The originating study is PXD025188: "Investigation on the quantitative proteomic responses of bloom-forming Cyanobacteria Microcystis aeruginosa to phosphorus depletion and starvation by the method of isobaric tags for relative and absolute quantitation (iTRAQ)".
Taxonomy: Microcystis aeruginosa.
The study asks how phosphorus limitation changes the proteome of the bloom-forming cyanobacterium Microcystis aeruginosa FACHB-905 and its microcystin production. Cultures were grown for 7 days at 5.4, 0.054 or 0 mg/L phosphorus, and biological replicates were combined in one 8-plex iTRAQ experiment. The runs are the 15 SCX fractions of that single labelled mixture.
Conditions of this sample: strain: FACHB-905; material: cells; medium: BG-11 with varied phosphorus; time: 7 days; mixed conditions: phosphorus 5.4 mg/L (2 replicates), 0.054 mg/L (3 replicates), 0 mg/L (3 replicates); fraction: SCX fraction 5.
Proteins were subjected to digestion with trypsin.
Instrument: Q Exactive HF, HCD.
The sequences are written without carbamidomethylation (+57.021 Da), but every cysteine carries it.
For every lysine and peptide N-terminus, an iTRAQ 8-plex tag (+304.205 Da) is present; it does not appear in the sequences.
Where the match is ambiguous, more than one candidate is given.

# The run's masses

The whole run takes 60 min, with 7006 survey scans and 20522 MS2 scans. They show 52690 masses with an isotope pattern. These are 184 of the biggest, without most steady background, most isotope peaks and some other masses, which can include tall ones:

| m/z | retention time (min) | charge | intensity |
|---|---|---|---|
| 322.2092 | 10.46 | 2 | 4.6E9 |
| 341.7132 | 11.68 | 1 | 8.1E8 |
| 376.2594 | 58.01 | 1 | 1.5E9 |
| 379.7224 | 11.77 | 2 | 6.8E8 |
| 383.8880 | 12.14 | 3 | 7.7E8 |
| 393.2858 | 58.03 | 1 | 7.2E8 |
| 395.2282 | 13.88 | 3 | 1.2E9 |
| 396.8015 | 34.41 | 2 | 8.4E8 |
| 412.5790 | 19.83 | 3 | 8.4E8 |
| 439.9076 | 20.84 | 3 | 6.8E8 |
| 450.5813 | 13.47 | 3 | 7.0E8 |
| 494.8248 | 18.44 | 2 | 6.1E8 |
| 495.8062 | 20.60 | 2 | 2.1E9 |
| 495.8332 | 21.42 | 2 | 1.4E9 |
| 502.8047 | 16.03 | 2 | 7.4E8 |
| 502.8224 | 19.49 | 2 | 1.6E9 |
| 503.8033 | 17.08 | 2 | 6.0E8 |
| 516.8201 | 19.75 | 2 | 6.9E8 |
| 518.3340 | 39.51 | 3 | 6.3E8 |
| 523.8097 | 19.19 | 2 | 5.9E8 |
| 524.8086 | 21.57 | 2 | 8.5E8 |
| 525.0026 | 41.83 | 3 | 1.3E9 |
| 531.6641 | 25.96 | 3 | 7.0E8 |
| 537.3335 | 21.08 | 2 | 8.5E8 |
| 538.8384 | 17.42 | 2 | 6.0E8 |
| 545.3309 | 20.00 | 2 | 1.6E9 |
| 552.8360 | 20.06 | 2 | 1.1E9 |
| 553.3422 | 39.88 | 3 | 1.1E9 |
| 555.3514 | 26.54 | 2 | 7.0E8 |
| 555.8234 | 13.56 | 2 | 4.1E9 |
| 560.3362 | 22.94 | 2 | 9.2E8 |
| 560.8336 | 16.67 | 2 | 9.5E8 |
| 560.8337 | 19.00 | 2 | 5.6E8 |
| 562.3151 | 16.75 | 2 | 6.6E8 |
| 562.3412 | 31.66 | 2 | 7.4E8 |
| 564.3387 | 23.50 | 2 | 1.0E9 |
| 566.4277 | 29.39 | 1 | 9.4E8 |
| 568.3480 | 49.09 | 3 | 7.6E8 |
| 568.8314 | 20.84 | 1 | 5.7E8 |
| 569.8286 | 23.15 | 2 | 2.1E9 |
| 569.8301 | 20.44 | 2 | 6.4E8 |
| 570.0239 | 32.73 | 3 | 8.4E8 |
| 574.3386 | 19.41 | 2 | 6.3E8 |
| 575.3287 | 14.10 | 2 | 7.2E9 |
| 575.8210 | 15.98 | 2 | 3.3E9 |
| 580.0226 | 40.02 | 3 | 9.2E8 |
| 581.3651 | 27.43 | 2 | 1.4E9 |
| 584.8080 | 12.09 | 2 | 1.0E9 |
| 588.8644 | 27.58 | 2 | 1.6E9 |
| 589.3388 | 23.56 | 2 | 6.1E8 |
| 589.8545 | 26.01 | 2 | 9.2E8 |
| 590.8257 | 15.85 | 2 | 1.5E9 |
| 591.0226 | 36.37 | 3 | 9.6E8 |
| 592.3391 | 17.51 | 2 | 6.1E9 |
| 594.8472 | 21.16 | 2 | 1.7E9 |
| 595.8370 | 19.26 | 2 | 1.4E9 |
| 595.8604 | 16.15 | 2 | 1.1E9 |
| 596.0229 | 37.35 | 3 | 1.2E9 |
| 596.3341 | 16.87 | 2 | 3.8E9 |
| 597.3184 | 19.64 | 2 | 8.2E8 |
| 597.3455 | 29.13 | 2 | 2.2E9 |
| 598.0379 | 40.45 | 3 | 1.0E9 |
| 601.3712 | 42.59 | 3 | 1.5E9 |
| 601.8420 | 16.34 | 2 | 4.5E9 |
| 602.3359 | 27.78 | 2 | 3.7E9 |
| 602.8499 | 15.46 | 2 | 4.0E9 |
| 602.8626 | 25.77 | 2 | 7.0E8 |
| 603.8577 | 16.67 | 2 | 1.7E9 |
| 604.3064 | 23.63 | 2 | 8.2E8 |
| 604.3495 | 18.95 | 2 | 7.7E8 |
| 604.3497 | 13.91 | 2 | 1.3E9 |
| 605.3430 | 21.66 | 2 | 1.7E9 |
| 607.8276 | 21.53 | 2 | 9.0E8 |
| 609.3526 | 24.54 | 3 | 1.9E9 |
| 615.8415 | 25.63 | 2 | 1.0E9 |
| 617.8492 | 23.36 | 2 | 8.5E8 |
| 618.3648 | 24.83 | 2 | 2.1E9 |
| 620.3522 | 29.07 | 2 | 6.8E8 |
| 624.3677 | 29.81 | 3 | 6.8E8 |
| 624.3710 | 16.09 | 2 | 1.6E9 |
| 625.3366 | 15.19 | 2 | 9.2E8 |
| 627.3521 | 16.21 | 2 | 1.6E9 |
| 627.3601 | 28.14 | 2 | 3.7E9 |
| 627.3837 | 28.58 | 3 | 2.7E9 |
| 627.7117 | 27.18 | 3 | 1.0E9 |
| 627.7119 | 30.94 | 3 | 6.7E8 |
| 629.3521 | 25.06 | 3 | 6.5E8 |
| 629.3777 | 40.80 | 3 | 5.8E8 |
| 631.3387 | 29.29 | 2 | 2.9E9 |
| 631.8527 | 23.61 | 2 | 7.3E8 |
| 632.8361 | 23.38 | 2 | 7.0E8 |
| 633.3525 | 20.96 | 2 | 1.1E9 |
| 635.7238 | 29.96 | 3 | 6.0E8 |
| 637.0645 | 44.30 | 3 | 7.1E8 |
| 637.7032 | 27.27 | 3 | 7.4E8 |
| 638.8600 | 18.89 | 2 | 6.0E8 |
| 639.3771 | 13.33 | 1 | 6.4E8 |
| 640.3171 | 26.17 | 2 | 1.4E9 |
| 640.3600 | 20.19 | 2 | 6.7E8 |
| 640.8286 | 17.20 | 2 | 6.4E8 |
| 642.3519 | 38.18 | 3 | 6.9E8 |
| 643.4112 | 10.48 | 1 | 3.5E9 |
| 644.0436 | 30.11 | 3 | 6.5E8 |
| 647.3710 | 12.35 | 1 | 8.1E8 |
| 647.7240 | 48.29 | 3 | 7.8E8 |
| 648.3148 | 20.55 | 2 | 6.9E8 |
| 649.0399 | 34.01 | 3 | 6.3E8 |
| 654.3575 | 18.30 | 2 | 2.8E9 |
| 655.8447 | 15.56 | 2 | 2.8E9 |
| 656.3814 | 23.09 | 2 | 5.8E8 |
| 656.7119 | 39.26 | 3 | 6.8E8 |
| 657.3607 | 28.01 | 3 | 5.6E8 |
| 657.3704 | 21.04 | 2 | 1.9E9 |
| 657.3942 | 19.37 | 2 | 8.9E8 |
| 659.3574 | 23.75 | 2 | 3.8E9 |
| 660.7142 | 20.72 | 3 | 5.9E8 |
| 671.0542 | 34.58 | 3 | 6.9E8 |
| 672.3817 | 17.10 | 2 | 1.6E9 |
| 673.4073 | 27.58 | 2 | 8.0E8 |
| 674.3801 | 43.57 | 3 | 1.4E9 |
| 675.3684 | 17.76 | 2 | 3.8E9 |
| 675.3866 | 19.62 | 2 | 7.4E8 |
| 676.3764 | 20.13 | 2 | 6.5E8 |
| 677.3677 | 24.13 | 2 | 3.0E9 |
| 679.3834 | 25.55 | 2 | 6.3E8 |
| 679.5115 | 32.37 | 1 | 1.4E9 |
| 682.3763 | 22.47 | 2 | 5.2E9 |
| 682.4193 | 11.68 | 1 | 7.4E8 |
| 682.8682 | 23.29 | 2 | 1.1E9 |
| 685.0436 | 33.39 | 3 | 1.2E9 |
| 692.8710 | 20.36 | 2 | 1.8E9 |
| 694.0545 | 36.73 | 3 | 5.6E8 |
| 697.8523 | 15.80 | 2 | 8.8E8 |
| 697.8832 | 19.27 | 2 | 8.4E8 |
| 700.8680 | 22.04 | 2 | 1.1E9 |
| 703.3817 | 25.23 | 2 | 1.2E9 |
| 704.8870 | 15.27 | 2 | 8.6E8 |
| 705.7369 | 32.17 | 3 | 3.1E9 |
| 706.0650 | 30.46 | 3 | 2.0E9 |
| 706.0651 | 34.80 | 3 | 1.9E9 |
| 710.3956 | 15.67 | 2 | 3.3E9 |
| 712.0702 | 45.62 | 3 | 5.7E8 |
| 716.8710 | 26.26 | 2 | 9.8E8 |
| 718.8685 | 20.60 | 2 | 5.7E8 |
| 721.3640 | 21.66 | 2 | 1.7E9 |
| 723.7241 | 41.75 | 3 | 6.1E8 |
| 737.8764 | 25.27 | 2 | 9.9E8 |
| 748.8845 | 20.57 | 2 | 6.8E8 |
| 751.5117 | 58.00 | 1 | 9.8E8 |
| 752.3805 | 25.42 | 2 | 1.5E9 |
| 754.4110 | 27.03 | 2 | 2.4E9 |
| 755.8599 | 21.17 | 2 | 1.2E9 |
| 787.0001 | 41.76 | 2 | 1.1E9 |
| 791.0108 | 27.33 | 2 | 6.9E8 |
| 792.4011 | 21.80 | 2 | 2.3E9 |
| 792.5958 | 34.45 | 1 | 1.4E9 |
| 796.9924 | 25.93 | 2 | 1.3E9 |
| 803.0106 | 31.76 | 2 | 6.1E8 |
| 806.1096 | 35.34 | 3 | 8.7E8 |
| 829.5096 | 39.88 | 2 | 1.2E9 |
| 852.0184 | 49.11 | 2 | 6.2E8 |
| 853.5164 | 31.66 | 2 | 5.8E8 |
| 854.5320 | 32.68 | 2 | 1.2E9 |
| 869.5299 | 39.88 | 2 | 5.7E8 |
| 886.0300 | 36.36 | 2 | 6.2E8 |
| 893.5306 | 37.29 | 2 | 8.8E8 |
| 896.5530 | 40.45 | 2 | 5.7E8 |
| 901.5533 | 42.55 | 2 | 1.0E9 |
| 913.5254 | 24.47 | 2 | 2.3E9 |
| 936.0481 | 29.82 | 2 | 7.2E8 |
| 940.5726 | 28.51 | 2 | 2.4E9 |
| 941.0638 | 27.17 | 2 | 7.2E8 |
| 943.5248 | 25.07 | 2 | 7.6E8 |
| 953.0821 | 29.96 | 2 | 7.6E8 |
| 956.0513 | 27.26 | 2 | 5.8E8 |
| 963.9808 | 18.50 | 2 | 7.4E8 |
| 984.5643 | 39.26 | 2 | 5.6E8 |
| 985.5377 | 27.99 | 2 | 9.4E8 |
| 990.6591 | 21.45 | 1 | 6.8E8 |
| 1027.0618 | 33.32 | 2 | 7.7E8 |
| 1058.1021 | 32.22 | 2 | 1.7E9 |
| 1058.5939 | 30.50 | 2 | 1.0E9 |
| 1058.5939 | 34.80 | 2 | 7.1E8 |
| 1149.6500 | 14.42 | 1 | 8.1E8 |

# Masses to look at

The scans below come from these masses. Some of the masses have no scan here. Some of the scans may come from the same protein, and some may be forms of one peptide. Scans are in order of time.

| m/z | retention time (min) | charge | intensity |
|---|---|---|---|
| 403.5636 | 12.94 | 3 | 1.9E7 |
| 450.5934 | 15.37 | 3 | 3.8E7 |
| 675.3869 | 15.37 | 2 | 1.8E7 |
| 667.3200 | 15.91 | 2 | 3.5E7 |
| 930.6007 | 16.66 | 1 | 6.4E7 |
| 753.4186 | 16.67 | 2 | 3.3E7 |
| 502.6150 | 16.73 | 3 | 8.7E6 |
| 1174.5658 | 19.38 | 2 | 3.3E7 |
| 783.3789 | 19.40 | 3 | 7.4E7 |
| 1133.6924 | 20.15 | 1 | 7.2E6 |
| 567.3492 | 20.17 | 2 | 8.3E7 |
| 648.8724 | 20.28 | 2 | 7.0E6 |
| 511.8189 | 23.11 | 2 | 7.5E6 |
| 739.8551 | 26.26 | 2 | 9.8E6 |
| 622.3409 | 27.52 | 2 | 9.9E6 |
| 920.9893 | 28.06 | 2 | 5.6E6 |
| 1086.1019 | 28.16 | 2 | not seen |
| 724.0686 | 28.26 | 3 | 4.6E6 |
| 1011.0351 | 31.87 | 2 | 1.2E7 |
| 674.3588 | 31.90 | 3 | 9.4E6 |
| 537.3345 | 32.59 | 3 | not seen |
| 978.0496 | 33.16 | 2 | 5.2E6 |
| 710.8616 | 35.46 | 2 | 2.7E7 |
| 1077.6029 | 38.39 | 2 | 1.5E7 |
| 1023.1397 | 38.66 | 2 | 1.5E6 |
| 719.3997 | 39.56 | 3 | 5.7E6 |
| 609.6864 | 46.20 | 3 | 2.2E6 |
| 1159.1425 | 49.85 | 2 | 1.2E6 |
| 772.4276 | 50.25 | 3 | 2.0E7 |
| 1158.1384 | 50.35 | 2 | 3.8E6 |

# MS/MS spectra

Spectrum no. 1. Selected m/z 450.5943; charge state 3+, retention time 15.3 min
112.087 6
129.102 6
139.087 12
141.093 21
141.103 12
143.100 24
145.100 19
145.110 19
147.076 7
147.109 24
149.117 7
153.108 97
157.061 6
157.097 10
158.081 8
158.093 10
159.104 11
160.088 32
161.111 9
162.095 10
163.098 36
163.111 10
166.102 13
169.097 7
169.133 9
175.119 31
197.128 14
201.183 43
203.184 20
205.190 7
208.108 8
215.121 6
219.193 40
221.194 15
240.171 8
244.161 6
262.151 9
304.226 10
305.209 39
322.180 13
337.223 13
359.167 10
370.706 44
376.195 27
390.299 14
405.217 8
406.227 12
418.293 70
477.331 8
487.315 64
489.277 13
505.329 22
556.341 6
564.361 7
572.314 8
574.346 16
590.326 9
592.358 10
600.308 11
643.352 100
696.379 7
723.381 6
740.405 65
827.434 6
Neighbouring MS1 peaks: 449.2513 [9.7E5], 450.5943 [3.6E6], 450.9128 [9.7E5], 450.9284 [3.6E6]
What each peak is: 112.087 (immonium R-NH3), 141.103 (internal-PA-CO), 158.093 (y1-NH3), 169.097 (internal-PA), 175.119 (y1), 262.151 (y2), 322.180 (y6-H2O^2), 359.167 (y3-NH3), 370.706 (y7-H2O^2), 376.195 (y3), 390.299 (a1), 418.293 (b1), 477.331 (a2), 487.315 (b2-H2O), 489.277 (y4), 505.329 (b2), 564.361 (a3), 572.314 (y5-H2O), 574.346 (b3-H2O), 590.326 (y5), 592.358 (b3), 643.352 (y6-H2O), 740.405 (y7-H2O), 827.434 (y8-H2O)
Top hit: LSSPATLNSR, 99%
Protein: Trypsin (P00761, Sus scrofa), a common contaminant

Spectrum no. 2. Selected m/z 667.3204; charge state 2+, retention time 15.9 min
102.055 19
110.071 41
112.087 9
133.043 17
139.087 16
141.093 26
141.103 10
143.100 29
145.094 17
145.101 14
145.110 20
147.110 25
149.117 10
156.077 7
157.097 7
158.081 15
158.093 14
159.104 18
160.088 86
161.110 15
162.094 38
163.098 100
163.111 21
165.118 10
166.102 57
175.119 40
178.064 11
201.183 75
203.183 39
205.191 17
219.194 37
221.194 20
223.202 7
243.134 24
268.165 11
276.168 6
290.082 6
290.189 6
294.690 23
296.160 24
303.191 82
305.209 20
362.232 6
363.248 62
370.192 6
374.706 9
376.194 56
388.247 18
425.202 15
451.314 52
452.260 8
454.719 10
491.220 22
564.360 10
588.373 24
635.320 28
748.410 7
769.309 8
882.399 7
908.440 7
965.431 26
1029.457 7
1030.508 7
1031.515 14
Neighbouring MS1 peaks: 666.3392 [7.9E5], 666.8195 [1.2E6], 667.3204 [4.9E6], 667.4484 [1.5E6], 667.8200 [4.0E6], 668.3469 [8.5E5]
What each peak is: 112.087 (immonium R-NH3), 158.093 (y1-NH3), 175.119 (y1), 376.194 (y4), 491.220 (y5), 635.320 (parent-CH4SO^2), 769.309 (y7), 882.399 (y8)
Top hit: M(ox)IYDDGGSR, 90%
Protein: Phosphoenolpyruvate synthase (MAE_02620, B0JM67)

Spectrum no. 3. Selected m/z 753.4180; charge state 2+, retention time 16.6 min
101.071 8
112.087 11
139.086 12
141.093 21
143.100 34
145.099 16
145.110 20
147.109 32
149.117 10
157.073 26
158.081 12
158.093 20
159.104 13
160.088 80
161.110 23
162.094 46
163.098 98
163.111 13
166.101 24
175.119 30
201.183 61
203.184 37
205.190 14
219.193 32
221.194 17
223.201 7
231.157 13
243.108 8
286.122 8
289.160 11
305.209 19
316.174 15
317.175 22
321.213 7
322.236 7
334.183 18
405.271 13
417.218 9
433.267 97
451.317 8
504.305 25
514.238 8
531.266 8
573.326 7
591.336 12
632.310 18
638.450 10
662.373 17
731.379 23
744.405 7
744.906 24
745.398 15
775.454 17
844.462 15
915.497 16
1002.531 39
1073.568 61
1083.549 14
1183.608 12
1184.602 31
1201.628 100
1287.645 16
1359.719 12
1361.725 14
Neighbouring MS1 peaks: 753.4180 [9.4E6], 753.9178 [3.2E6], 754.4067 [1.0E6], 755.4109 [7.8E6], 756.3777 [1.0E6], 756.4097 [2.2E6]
What each peak is: 101.071 (immonium Q), 112.087 (immonium R-NH3), 158.093 (y1-NH3), 175.119 (y1), 243.108 (internal-QGG), 289.160 (y3), 305.209 (intact tag), 405.271 (a1), 417.218 (y4), 433.267 (b1), 504.305 (b2), 514.238 (y5-NH3), 531.266 (y5), 573.326 (b3-H2O), 591.336 (b3), 632.310 (y6), 662.373 (b4), 731.379 (y7), 744.405 (parent-H2O^2), 744.906 (parent-NH3^2), 775.454 (b5), 844.462 (y8), 915.497 (y9), 1002.531 (y10), 1073.568 (y11)
Top hit: QASAIVTNQGGR, 99%
Protein: Phosphoenolpyruvate synthase (MAE_02620, B0JM67)

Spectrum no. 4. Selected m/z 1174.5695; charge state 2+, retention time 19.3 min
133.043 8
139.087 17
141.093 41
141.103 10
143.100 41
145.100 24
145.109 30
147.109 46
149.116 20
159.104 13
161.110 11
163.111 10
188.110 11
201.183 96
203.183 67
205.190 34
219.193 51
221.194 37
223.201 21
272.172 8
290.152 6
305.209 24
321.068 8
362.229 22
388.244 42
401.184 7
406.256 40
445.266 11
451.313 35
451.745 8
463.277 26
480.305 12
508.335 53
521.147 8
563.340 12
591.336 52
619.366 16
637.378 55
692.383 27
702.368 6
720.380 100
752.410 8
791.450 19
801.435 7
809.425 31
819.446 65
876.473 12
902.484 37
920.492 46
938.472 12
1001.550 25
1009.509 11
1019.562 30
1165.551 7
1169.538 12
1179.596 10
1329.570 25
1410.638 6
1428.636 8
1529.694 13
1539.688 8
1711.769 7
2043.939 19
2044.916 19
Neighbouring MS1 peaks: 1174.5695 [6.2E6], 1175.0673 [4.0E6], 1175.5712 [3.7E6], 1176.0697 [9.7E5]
What each peak is: 133.043 (immonium C(cam)), 305.209 (intact tag), 321.068 (internal-CC), 406.256 (b1), 445.266 (b2-H2O), 451.313 (y1), 463.277 (b2), 508.335 (y2), 521.147 (internal-CCAE), 563.340 (a3), 591.336 (b3), 619.366 (y3-H2O), 637.378 (y3), 692.383 (a4), 702.368 (b4-H2O), 720.380 (b4), 752.410 (y4), 791.450 (a5), 801.435 (b5-H2O), 809.425 (y5), 819.446 (b5), 902.484 (b6-H2O), 920.492 (b6), 938.472 (y6), 1001.550 (b7-H2O), 1009.509 (y7), 1019.562 (b7), 1165.551 (parent-H2O^2), 1169.538 (y8), 1179.596 (b8), 1329.570 (y9), 1410.638 (b10), 1428.636 (y10), 1529.694 (y11), 1539.688 (b11), 1711.769 (b13)
Top hit: TGQEVTVCCAEGDEGK, 99%
Protein: Phosphoenolpyruvate synthase (MAE_02620, B0JM67)

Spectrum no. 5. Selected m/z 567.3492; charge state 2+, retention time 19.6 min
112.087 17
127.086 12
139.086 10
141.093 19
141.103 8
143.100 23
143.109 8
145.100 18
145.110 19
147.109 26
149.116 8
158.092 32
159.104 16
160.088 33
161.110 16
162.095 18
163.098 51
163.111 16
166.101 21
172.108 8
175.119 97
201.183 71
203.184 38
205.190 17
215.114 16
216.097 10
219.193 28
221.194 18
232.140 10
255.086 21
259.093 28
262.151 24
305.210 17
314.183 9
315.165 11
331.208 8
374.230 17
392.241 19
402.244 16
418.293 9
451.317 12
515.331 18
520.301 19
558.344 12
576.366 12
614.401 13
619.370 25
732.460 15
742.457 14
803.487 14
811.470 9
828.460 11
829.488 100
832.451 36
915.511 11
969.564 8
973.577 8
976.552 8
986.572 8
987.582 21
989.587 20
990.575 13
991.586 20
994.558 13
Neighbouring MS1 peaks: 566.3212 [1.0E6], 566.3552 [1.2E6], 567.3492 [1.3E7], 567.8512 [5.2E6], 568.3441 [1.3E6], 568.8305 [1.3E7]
What each peak is: 112.087 (immonium R-NH3), 158.092 (y1-NH3), 175.119 (y1), 215.114 (y2-NH3), 232.140 (y2), 305.210 (intact tag), 314.183 (y3-NH3), 331.208 (y3), 392.241 (b1), 402.244 (y4), 515.331 (y5), 520.301 (b2), 558.344 (parent-H2O^2), 614.401 (y6), 619.370 (b3), 732.460 (b4), 742.457 (y7), 803.487 (b5)
Top hit: SQVLAVGR, 99%
Protein: Phosphoenolpyruvate synthase (MAE_02620, B0JM67)

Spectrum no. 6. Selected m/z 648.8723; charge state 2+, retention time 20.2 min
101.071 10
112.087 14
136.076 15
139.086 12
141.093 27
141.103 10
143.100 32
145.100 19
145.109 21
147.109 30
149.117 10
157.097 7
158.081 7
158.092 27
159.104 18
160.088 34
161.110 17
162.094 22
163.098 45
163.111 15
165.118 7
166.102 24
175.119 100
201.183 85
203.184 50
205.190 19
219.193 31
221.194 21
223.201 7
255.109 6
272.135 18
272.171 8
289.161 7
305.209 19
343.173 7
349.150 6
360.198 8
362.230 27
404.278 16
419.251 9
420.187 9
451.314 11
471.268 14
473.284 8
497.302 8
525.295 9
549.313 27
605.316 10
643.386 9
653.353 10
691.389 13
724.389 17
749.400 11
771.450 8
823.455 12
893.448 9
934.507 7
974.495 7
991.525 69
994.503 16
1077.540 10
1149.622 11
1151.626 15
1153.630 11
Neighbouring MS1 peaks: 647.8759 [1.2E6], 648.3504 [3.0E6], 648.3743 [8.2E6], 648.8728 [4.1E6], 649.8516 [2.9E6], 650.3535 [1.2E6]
What each peak is: 101.071 (immonium Q), 112.087 (immonium R-NH3), 136.076 (immonium Y), 158.092 (y1-NH3), 175.119 (y1), 272.135 (y2-NH3), 289.161 (y2), 305.209 (intact tag), 343.173 (y3-NH3), 360.198 (y3), 362.230 (b1), 473.284 (y4), 497.302 (a2), 525.295 (b2), 643.386 (y6), 653.353 (b3), 724.389 (b4), 771.450 (y7), 823.455 (b5), 934.507 (y8)
Top hit: GYQAVIANR as its M+1 isotope, 99%
Protein: Pantothenate metabolism flavoprotein (MAE_45320, B0JTQ1)

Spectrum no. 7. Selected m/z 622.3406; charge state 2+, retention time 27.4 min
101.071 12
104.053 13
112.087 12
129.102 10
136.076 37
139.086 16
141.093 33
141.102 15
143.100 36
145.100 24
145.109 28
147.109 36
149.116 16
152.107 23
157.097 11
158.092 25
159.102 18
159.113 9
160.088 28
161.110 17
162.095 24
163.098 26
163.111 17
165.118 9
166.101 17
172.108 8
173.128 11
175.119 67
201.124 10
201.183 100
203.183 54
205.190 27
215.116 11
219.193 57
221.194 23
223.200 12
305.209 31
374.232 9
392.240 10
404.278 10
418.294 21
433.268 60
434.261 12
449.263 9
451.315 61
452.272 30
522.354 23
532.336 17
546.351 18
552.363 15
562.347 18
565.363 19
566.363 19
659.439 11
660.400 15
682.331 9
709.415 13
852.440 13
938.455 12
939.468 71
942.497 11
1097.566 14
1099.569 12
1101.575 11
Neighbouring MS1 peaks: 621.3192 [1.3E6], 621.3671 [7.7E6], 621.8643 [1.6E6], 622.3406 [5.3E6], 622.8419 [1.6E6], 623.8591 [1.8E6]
What each peak is: 104.053 (immonium M), 112.087 (immonium R-NH3), 158.092 (y1-NH3), 175.119 (y1), 215.116 (y2-NH3), 305.209 (intact tag), 392.240 (b1), 449.263 (b2), 562.347 (b3), 682.331 (y6), 709.415 (b4), 852.440 (y8)
Top hit: SGLFATMGR, 90%
Protein: DUF1995 domain-containing protein (MAE_50780, B0JX13)

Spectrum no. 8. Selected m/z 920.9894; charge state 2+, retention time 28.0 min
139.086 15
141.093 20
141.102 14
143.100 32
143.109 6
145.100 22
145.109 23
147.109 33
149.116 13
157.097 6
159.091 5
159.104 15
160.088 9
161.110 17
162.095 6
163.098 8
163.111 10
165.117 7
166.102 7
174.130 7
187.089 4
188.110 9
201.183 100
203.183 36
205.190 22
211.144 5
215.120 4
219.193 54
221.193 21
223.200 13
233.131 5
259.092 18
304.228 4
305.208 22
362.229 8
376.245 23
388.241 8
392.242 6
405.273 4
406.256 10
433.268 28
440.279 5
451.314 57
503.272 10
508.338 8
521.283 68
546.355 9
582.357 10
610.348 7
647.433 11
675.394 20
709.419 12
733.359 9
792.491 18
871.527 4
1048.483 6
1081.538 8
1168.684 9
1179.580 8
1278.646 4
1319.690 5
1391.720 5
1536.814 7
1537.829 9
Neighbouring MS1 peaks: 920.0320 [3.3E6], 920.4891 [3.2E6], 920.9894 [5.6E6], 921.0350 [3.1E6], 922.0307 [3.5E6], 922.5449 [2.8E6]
What each peak is: 159.091 (immonium W), 305.208 (intact tag), 406.256 (b1), 451.314 (y1), 503.272 (b2-H2O), 521.283 (b2), 582.357 (y2), 733.359 (b4), 792.491 (y4), 1048.483 (b6), 1319.690 (y8)
Top hit: TDPDWEPIMK as its M+1 isotope, 99%
Protein: Phosphoenolpyruvate synthase (MAE_02620, B0JM67)

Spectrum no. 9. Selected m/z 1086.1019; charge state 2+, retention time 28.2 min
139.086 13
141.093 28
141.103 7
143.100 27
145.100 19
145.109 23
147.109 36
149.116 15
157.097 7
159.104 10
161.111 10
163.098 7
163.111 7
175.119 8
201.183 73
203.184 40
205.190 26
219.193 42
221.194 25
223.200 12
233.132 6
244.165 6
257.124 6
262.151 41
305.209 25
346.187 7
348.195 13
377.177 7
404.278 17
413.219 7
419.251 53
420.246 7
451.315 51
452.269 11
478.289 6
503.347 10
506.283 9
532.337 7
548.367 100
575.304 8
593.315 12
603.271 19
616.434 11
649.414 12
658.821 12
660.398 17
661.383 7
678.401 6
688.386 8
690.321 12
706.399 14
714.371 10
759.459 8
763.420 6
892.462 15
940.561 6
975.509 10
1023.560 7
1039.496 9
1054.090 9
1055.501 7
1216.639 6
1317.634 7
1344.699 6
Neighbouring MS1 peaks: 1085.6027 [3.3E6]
What each peak is: 305.209 (intact tag), 419.251 (b1), 451.315 (y1), 478.289 (a2), 506.283 (b2), 548.367 (y2), 575.304 (b3-H2O), 593.315 (b3), 649.414 (y3), 678.401 (a4), 688.386 (b4-H2O), 706.399 (b4), 763.420 (b5), 892.462 (b6), 1039.496 (b7), 1216.639 (b9-CH4SO), 1344.699 (b10-CH4SO)
Top hit: NSSLGEM(ox)IQQLTPK as its M+1 isotope, 98%
Protein: Phosphoenolpyruvate synthase (MAE_02620, B0JM67)

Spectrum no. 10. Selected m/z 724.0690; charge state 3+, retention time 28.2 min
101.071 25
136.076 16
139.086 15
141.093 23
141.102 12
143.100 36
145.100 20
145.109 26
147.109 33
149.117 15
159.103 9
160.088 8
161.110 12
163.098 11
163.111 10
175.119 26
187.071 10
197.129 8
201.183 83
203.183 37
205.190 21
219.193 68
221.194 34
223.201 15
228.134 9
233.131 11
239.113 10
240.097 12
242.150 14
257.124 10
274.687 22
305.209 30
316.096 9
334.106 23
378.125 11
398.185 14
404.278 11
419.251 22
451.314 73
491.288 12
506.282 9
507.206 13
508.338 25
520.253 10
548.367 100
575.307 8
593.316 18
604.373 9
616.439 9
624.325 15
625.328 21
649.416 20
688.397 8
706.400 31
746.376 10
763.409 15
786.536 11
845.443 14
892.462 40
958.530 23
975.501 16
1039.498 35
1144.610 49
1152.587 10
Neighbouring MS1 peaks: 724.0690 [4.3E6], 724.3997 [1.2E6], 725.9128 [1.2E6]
What each peak is: 101.071 (immonium Q), 274.687 (y2^2), 305.209 (intact tag), 316.096 (internal-GEM(ox)-H2O), 334.106 (internal-GEM(ox)), 419.251 (b1), 451.314 (y1), 506.282 (b2), 548.367 (y2), 575.307 (b3-H2O), 593.316 (b3), 649.416 (y3), 706.400 (b4), 892.462 (b6), 975.501 (b7-CH4SO), 1039.498 (b7), 1152.587 (b8)
Top hit: NSSLGEM(ox)IQQLTPK, 99%
Protein: Phosphoenolpyruvate synthase (MAE_02620, B0JM67)

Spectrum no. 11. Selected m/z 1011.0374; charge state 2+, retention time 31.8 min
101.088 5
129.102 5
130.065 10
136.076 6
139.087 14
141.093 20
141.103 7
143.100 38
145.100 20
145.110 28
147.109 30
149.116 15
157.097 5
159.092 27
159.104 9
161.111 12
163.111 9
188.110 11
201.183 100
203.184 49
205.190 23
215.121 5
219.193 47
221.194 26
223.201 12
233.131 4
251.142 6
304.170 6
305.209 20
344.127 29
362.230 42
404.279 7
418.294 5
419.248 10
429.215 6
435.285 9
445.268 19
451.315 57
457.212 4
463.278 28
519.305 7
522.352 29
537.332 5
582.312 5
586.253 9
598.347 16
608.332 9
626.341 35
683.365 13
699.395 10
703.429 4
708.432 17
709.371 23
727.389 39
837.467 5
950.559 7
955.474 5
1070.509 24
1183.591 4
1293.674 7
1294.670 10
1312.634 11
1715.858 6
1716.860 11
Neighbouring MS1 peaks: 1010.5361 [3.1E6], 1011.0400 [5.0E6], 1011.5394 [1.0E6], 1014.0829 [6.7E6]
What each peak is: 136.076 (immonium Y), 159.092 (immonium W), 305.209 (intact tag), 344.127 (internal-PMD), 362.230 (b1), 435.285 (a2), 445.268 (b2-H2O), 451.315 (y1), 457.212 (internal-PMDI), 463.278 (b2), 522.352 (y2), 586.253 (internal-PMDIE), 598.347 (a3), 608.332 (b3-H2O), 626.341 (b3), 699.395 (a4), 708.432 (y3), 727.389 (b4), 837.467 (y4), 950.559 (y5), 955.474 (b6), 1070.509 (b7), 1183.591 (b8), 1293.674 (y8), 1294.670 (y8 13C), 1312.634 (b9)
Top hit: GTYTPMDIEWAK as its M+1 isotope, 99%
Protein: Phosphoenolpyruvate synthase (MAE_02620, B0JM67)

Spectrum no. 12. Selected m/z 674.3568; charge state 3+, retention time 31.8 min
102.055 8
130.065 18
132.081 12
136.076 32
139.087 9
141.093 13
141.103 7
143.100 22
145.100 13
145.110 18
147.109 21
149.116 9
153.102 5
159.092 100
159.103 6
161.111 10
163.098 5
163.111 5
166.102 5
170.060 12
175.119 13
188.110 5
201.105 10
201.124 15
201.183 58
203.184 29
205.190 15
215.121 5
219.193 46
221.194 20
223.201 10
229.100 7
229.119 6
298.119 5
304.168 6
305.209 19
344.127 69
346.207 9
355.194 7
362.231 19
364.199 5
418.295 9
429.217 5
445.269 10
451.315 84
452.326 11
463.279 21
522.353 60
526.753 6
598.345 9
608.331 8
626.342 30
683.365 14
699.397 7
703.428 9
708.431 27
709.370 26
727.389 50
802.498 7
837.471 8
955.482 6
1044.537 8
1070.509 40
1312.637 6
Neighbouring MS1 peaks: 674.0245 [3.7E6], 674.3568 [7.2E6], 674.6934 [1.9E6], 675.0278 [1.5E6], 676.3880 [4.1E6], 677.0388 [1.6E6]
What each peak is: 102.055 (immonium E), 136.076 (immonium Y), 159.092 (immonium W), 201.105 (internal-PM-CO), 201.124 (internal-DI-CO), 229.100 (internal-PM), 229.119 (internal-DI), 305.209 (intact tag), 344.127 (internal-PMD), 346.207 (y3-NH3^2), 362.231 (b1), 445.269 (b2-H2O), 451.315 (y1), 463.279 (b2), 522.353 (y2), 598.345 (a3), 608.331 (b3-H2O), 626.342 (b3), 699.397 (a4), 708.431 (y3), 727.389 (b4), 837.471 (y4), 955.482 (b6), 1070.509 (b7), 1312.637 (b9)
Top hit: GTYTPMDIEWAK as its M+1 isotope, 99%
Protein: Phosphoenolpyruvate synthase (MAE_02620, B0JM67)

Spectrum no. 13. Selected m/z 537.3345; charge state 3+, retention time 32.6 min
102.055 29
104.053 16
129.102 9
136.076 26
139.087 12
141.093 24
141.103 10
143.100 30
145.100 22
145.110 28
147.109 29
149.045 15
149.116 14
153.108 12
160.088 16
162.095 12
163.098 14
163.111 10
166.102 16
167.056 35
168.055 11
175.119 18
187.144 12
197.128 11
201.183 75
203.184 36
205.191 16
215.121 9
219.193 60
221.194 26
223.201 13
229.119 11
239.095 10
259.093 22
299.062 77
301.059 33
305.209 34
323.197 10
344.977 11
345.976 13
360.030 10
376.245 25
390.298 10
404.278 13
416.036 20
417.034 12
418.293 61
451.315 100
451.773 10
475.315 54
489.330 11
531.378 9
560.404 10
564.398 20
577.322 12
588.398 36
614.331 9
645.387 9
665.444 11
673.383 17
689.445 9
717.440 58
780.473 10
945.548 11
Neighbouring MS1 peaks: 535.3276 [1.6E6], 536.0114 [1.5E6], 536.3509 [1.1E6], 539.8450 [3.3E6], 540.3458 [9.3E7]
What each peak is: 102.055 (immonium E), 305.209 (intact tag), 390.298 (a1), 418.293 (b1), 451.315 (y1), 475.315 (b2), 560.404 (a3), 564.398 (y2), 588.398 (b3), 665.444 (y3), 689.445 (a4), 717.440 (b4), 780.473 (y4), 945.548 (b6)
Top hit: LGLEIDTLK, 99%
Protein: Band 7 protein (MAE_17740, B0JWB6)

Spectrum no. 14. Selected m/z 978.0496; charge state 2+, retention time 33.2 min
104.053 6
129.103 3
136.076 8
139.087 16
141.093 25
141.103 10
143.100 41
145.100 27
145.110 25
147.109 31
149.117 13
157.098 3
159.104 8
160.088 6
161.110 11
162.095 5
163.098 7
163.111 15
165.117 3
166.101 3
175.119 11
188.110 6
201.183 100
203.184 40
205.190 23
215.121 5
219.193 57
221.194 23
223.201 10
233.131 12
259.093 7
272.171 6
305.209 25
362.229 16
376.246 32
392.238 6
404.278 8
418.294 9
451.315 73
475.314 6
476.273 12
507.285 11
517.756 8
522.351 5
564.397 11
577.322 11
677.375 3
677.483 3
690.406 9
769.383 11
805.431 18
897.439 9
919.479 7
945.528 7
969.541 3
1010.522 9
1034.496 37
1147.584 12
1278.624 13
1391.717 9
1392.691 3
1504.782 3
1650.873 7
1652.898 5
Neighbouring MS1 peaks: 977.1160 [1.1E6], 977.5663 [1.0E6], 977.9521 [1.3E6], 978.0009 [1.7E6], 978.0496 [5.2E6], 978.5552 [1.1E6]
What each peak is: 104.053 (immonium M), 305.209 (intact tag), 362.229 (b1), 451.315 (y1), 476.273 (b2), 564.397 (y2), 577.322 (b3), 677.483 (y3), 690.406 (b4), 805.431 (b5), 919.479 (b6), 969.541 (parent-NH3^2), 1034.496 (b7), 1147.584 (b8), 1278.624 (b9), 1391.717 (b10), 1504.782 (b11)
Top hit: GNTLDNDIMLIK, 99%
Protein: Trypsin (P00761, Sus scrofa), a common contaminant

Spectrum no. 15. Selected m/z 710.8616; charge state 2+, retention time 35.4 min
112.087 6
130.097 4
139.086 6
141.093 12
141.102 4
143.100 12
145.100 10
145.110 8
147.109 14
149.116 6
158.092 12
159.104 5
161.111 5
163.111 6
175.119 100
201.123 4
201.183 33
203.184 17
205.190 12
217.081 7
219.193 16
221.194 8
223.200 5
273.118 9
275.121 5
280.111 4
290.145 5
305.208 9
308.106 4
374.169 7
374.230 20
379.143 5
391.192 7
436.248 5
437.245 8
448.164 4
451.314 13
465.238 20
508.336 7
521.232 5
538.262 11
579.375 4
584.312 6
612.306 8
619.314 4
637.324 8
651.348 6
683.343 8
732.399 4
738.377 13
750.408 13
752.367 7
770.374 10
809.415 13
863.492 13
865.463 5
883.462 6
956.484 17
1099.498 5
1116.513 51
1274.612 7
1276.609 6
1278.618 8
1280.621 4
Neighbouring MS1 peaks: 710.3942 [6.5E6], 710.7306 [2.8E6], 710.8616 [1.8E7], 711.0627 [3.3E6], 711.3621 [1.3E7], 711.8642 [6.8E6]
What each peak is: 112.087 (immonium R-NH3), 158.092 (y1-NH3), 175.119 (y1), 201.123 (internal-SL), 217.081 (internal-TD), 273.118 (y2-NH3), 290.145 (y2), 374.169 (y3-NH3), 391.192 (y3), 437.245 (a1), 465.238 (b1), 521.232 (y4-NH3), 538.262 (y4), 584.312 (a2), 612.306 (b2), 651.348 (y5), 683.343 (b3), 738.377 (y6), 752.367 (b4-H2O), 770.374 (b4), 809.415 (y7), 865.463 (b5-H2O), 883.462 (b5), 956.484 (y8)
Top hit: CFASLFTDR, 99%
Protein: Phosphoenolpyruvate synthase (MAE_02620, B0JM67)

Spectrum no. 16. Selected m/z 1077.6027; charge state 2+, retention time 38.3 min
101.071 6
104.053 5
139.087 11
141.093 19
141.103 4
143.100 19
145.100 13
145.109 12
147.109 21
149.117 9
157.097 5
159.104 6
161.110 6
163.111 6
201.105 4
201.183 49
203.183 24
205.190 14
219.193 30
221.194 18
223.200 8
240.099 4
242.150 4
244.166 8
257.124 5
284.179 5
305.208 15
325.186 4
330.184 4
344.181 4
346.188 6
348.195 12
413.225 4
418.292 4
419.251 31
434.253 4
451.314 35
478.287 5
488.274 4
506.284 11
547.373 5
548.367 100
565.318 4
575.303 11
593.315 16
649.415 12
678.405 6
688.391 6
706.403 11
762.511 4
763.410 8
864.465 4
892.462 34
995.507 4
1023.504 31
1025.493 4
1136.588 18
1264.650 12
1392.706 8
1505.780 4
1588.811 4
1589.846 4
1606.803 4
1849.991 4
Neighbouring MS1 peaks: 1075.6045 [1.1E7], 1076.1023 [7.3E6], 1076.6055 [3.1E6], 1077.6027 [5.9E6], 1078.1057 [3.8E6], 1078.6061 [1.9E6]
Relative to scan 10, this peptide measures about 15.99 Da lighter. Recurring here: scan 10's b1, b2, b3, b4, b6, y1, y2 and y3. Shifted by that mass: that scan's b7 to 1023.504, b8 to 1136.588.
What each peak is: 101.071 (immonium Q), 104.053 (immonium M), 242.150 (internal-IQ), 257.124 (internal-QQ), 305.208 (intact tag), 419.251 (b1), 451.314 (y1), 478.287 (a2), 488.274 (b2-H2O), 506.284 (b2), 548.367 (y2), 565.318 (a3), 575.303 (b3-H2O), 593.315 (b3), 649.415 (y3), 678.405 (a4), 688.391 (b4-H2O), 706.403 (b4), 762.511 (y4), 763.410 (b5), 864.465 (a6), 892.462 (b6), 995.507 (a7), 1023.504 (b7), 1136.588 (b8), 1264.650 (b9), 1392.706 (b10), 1505.780 (b11), 1588.811 (b12-H2O)
Top hit: NSSLGEMIQQLTPK, 99%
Protein: Phosphoenolpyruvate synthase (MAE_02620, B0JM67)

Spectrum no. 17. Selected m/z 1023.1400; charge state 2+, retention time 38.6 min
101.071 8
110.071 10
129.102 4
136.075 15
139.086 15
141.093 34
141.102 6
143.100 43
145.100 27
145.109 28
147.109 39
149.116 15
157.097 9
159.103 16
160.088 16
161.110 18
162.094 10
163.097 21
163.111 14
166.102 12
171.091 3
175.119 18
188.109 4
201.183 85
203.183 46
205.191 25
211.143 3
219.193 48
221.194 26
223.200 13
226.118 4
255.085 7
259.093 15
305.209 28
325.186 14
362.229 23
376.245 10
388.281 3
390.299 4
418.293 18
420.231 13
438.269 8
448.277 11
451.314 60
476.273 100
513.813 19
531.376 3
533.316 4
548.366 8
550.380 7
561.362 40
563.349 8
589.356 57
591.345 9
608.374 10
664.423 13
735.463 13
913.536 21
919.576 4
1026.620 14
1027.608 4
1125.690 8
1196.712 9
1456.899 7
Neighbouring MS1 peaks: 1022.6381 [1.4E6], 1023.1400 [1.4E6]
What each peak is: 305.209 (intact tag), 325.186 (internal-NIP), 362.229 (b1), 438.269 (internal-NIPL), 448.277 (a2), 451.314 (y1), 476.273 (b2), 550.380 (y2), 561.362 (a3), 589.356 (b3), 608.374 (internal-PLNIVA), 664.423 (y3), 735.463 (y4), 913.536 (b6), 919.576 (y6), 1026.620 (b7), 1125.690 (b8), 1196.712 (b9)
Top hit: GNIPLNIVAIANVK as its M+1 isotope, 99%
Protein: Band 7 protein (MAE_17740, B0JWB6)

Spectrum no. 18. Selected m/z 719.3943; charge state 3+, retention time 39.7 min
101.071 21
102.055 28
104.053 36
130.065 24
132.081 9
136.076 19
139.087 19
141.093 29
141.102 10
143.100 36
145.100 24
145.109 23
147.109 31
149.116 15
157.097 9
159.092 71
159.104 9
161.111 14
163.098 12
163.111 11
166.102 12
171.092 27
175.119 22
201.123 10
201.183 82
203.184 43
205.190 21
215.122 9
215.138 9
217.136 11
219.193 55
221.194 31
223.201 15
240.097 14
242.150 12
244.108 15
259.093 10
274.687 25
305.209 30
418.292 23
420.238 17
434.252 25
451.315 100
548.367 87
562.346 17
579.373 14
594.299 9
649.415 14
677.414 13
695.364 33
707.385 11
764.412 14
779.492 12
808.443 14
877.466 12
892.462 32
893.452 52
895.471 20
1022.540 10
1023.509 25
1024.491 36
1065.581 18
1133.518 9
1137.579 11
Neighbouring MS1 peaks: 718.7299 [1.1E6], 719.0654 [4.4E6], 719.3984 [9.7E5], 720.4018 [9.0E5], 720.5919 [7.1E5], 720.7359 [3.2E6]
What each peak is: 101.071 (immonium Q), 102.055 (immonium E), 104.053 (immonium M), 274.687 (y2^2), 305.209 (intact tag), 420.238 (b1), 451.315 (y1), 548.367 (y2), 594.299 (b3), 649.415 (y3), 707.385 (b4), 764.412 (b5), 893.452 (b6), 1024.491 (b7), 1137.579 (b8)
Top hit: N(deam)SSLGEMIQ(deam)QLTPK, 45%; N(deam)SSLGEMIQQ(deam)LTPK, 30%; N(deam)SSLGEMIQQLTPK as its M+1 isotope, 20%
Protein: Phosphoenolpyruvate synthase (MAE_02620, B0JM67)

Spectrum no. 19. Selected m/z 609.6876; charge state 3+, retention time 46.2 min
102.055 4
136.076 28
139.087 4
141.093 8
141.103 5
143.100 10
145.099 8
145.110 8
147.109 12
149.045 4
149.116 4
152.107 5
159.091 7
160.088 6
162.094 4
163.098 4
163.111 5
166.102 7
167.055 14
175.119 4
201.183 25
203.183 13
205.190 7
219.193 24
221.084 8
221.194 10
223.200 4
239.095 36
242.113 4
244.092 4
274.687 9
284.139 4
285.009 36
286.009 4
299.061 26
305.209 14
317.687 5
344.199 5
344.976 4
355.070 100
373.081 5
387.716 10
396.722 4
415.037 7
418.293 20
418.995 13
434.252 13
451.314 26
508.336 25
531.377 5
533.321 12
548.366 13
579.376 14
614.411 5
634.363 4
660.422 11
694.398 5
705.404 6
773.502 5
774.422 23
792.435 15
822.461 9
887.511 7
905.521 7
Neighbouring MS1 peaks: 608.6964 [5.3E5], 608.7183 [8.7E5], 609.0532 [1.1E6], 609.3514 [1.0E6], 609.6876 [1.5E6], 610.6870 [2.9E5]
What each peak is: nothing assigned
Top hit: no confident match

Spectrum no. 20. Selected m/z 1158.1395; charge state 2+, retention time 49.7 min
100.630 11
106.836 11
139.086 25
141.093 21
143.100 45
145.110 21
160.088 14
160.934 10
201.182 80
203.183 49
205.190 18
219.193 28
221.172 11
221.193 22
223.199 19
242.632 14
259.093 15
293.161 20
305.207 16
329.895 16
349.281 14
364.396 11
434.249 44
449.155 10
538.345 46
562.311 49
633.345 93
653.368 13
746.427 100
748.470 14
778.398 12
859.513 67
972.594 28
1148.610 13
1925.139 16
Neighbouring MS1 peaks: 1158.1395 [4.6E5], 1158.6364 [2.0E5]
What each peak is: 305.207 (intact tag), 434.249 (b1), 538.345 (y2), 562.311 (b2), 633.345 (b3), 653.368 (y3), 746.427 (b4), 859.513 (b5), 972.594 (b6)
Top hit: EQALILWFEEVDSK, 99%
Protein: Phosphoenolpyruvate synthase (MAE_02620, B0JM67)

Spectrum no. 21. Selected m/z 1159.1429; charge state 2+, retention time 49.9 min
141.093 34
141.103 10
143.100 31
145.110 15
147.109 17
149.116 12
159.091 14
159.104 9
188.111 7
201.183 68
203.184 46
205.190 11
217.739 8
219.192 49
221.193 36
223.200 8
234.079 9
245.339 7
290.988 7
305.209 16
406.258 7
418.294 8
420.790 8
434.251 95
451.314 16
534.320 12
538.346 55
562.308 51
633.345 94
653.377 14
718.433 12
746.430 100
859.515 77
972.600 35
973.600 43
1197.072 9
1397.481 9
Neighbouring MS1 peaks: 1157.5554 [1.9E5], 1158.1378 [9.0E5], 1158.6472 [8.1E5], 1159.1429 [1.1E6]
What each peak is: 159.091 (immonium W), 305.209 (intact tag), 406.258 (a1), 434.251 (b1), 451.314 (y1), 534.320 (a2), 538.346 (y2), 562.308 (b2), 633.345 (b3), 653.377 (y3), 718.433 (a4), 746.430 (b4), 859.515 (b5), 972.600 (b6), 973.600 (b6 13C)
Top hit: EQALILWFEEVDSK as its M+2 isotope, 99%
Protein: Phosphoenolpyruvate synthase (MAE_02620, B0JM67)

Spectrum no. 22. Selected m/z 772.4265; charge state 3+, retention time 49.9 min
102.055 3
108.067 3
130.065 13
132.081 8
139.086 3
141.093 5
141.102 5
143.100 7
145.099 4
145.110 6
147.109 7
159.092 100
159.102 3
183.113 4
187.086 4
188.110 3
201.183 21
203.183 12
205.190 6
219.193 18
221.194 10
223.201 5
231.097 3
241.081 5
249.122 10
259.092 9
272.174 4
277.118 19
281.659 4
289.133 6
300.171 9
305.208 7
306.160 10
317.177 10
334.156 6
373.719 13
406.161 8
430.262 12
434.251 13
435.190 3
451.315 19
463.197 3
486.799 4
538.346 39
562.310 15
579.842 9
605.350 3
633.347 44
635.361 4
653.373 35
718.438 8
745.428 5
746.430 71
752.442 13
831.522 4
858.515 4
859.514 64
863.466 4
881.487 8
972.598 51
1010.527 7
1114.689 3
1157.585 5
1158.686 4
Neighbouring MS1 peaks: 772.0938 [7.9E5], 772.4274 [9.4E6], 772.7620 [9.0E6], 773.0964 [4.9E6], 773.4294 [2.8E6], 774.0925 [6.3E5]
Same neutral mass as scan 20, in a different charge state and at about the same time. Shared peaks include that scan's b1, b2, b3, b4, b5, b6, y2 and y3.
What each peak is: 102.055 (immonium E), 159.092 (immonium W), 231.097 (internal-EE-CO), 241.081 (internal-EE-H2O), 249.122 (internal-FE-CO), 259.092 (internal-EE), 272.174 (internal-LW-CO), 277.118 (internal-FE), 300.171 (internal-LW), 305.208 (intact tag), 406.161 (internal-FEE), 434.251 (b1), 451.315 (y1), 463.197 (internal-WFE), 538.346 (y2), 562.310 (b2), 605.350 (a3), 633.347 (b3), 635.361 (y3-H2O), 653.373 (y3), 718.438 (a4), 746.430 (b4), 752.442 (y4), 831.522 (a5), 859.514 (b5), 863.466 (y5-H2O), 881.487 (y5), 972.598 (b6), 1010.527 (y6), 1157.585 (y7)
Top hit: EQALILWFEEVDSK, 99%
Protein: Phosphoenolpyruvate synthase (MAE_02620, B0JM67)

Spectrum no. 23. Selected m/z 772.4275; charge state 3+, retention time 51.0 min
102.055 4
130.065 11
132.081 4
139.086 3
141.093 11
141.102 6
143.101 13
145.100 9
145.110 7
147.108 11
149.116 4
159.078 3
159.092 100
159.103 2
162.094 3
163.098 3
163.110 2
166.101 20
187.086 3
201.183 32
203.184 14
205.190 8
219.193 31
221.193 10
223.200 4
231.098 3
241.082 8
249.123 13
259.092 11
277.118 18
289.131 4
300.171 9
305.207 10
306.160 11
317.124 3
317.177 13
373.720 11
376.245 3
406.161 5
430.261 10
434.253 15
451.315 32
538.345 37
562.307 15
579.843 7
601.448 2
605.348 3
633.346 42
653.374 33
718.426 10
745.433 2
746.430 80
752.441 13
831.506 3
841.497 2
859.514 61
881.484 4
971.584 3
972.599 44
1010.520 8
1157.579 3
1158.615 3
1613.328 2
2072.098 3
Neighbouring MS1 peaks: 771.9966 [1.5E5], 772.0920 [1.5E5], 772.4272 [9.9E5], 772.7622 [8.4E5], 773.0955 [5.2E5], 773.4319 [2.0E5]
The same precursor as scan 22. The peaks in common include that scan's b6, y1, y2, y3, y4, y5, y6 and y7.
What each peak is: 102.055 (immonium E), 159.092 (immonium W), 231.098 (internal-EE-CO), 241.082 (internal-EE-H2O), 249.123 (internal-FE-CO), 259.092 (internal-EE), 277.118 (internal-FE), 300.171 (internal-LW), 406.161 (internal-FEE), 434.253 (b1), 451.315 (y1), 538.345 (y2), 562.307 (b2), 605.348 (a3), 633.346 (b3), 653.374 (y3), 746.430 (b4), 752.441 (y4), 841.497 (b5-H2O), 859.514 (b5), 881.484 (y5), 972.599 (b6), 1010.520 (y6), 1157.579 (y7)
Top hit: EQALILWFEEVDSK, 99%
Protein: Phosphoenolpyruvate synthase (MAE_02620, B0JM67)

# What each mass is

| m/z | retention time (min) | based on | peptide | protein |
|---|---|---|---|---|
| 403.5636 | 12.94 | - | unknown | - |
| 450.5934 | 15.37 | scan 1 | LSSPATLNSR | Trypsin (P00761) of Sus scrofa, a contaminant |
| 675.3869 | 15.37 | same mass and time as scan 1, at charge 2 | LSSPATLNSR | Trypsin (P00761) of Sus scrofa, a contaminant |
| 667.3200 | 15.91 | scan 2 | M(ox)IYDDGGSR | Phosphoenolpyruvate synthase (B0JM67) |
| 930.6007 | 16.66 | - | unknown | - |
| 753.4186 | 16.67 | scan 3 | QASAIVTNQGGR | Phosphoenolpyruvate synthase (B0JM67) |
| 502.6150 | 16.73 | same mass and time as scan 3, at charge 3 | QASAIVTNQGGR | Phosphoenolpyruvate synthase (B0JM67) |
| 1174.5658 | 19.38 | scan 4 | TGQEVTVCCAEGDEGK | Phosphoenolpyruvate synthase (B0JM67) |
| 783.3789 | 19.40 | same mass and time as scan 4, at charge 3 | TGQEVTVCCAEGDEGK | Phosphoenolpyruvate synthase (B0JM67) |
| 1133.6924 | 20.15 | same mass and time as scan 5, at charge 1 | SQVLAVGR | Phosphoenolpyruvate synthase (B0JM67) |
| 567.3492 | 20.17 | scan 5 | SQVLAVGR | Phosphoenolpyruvate synthase (B0JM67) |
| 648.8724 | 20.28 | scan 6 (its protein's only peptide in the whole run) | GYQAVIANR as its M+1 isotope | Pantothenate metabolism flavoprotein (B0JTQ1) (rests on one peptide) |
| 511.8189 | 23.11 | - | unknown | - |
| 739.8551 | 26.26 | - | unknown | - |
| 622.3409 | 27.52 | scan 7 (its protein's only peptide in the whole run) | SGLFATMGR | DUF1995 domain-containing protein (B0JX13) (rests on one peptide) |
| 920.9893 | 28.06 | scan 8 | TDPDWEPIMK as its M+1 isotope | Phosphoenolpyruvate synthase (B0JM67) |
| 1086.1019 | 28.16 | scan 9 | NSSLGEM(ox)IQQLTPK as its M+1 isotope | Phosphoenolpyruvate synthase (B0JM67) |
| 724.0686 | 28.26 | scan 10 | NSSLGEM(ox)IQQLTPK | Phosphoenolpyruvate synthase (B0JM67) |
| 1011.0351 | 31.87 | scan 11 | GTYTPMDIEWAK as its M+1 isotope | Phosphoenolpyruvate synthase (B0JM67) |
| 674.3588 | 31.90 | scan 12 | GTYTPMDIEWAK as its M+1 isotope | Phosphoenolpyruvate synthase (B0JM67) |
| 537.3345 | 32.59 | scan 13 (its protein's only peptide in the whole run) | LGLEIDTLK | Band 7 protein (B0JWB6) (rests on one peptide) |
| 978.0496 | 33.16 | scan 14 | GNTLDNDIMLIK | Trypsin (P00761) of Sus scrofa, a contaminant |
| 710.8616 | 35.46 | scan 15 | CFASLFTDR | Phosphoenolpyruvate synthase (B0JM67) |
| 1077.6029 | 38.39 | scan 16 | NSSLGEMIQQLTPK | Phosphoenolpyruvate synthase (B0JM67) |
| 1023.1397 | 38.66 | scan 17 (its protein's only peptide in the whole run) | GNIPLNIVAIANVK as its M+1 isotope | Band 7 protein (B0JWB6) (rests on one peptide) |
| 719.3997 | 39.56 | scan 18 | N(deam)SSLGEMIQ(deam)QLTPK (modification uncertain) | Phosphoenolpyruvate synthase (B0JM67) |
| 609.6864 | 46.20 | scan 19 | unknown | - |
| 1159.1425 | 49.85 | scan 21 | EQALILWFEEVDSK as its M+2 isotope | Phosphoenolpyruvate synthase (B0JM67) |
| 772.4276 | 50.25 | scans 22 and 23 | EQALILWFEEVDSK | Phosphoenolpyruvate synthase (B0JM67) |
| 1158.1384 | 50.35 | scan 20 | EQALILWFEEVDSK | Phosphoenolpyruvate synthase (B0JM67) |

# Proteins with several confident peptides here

- Scans 1 and 14: 2 peptides of Trypsin (P00761, Sus scrofa), a common contaminant. These scans cover residues 86-107 of its 231 residues.
- Scans 2, 3, 4, 5, 8, 9, 10, 11, 12, 15, 16, 18, 20, 21, 22 and 23: 9 peptides of Phosphoenolpyruvate synthase (MAE_02620, B0JM67). These scans cover residues 13-26, 35-48, 175-183, 279-287, 328-339, 374-381, 415-436 and 464-479 of its 813 residues.
- Scans 13 and 17: 2 peptides of Band 7 protein (MAE_17740, B0JWB6). These scans cover residues 117-130 and 199-207 of its 444 residues.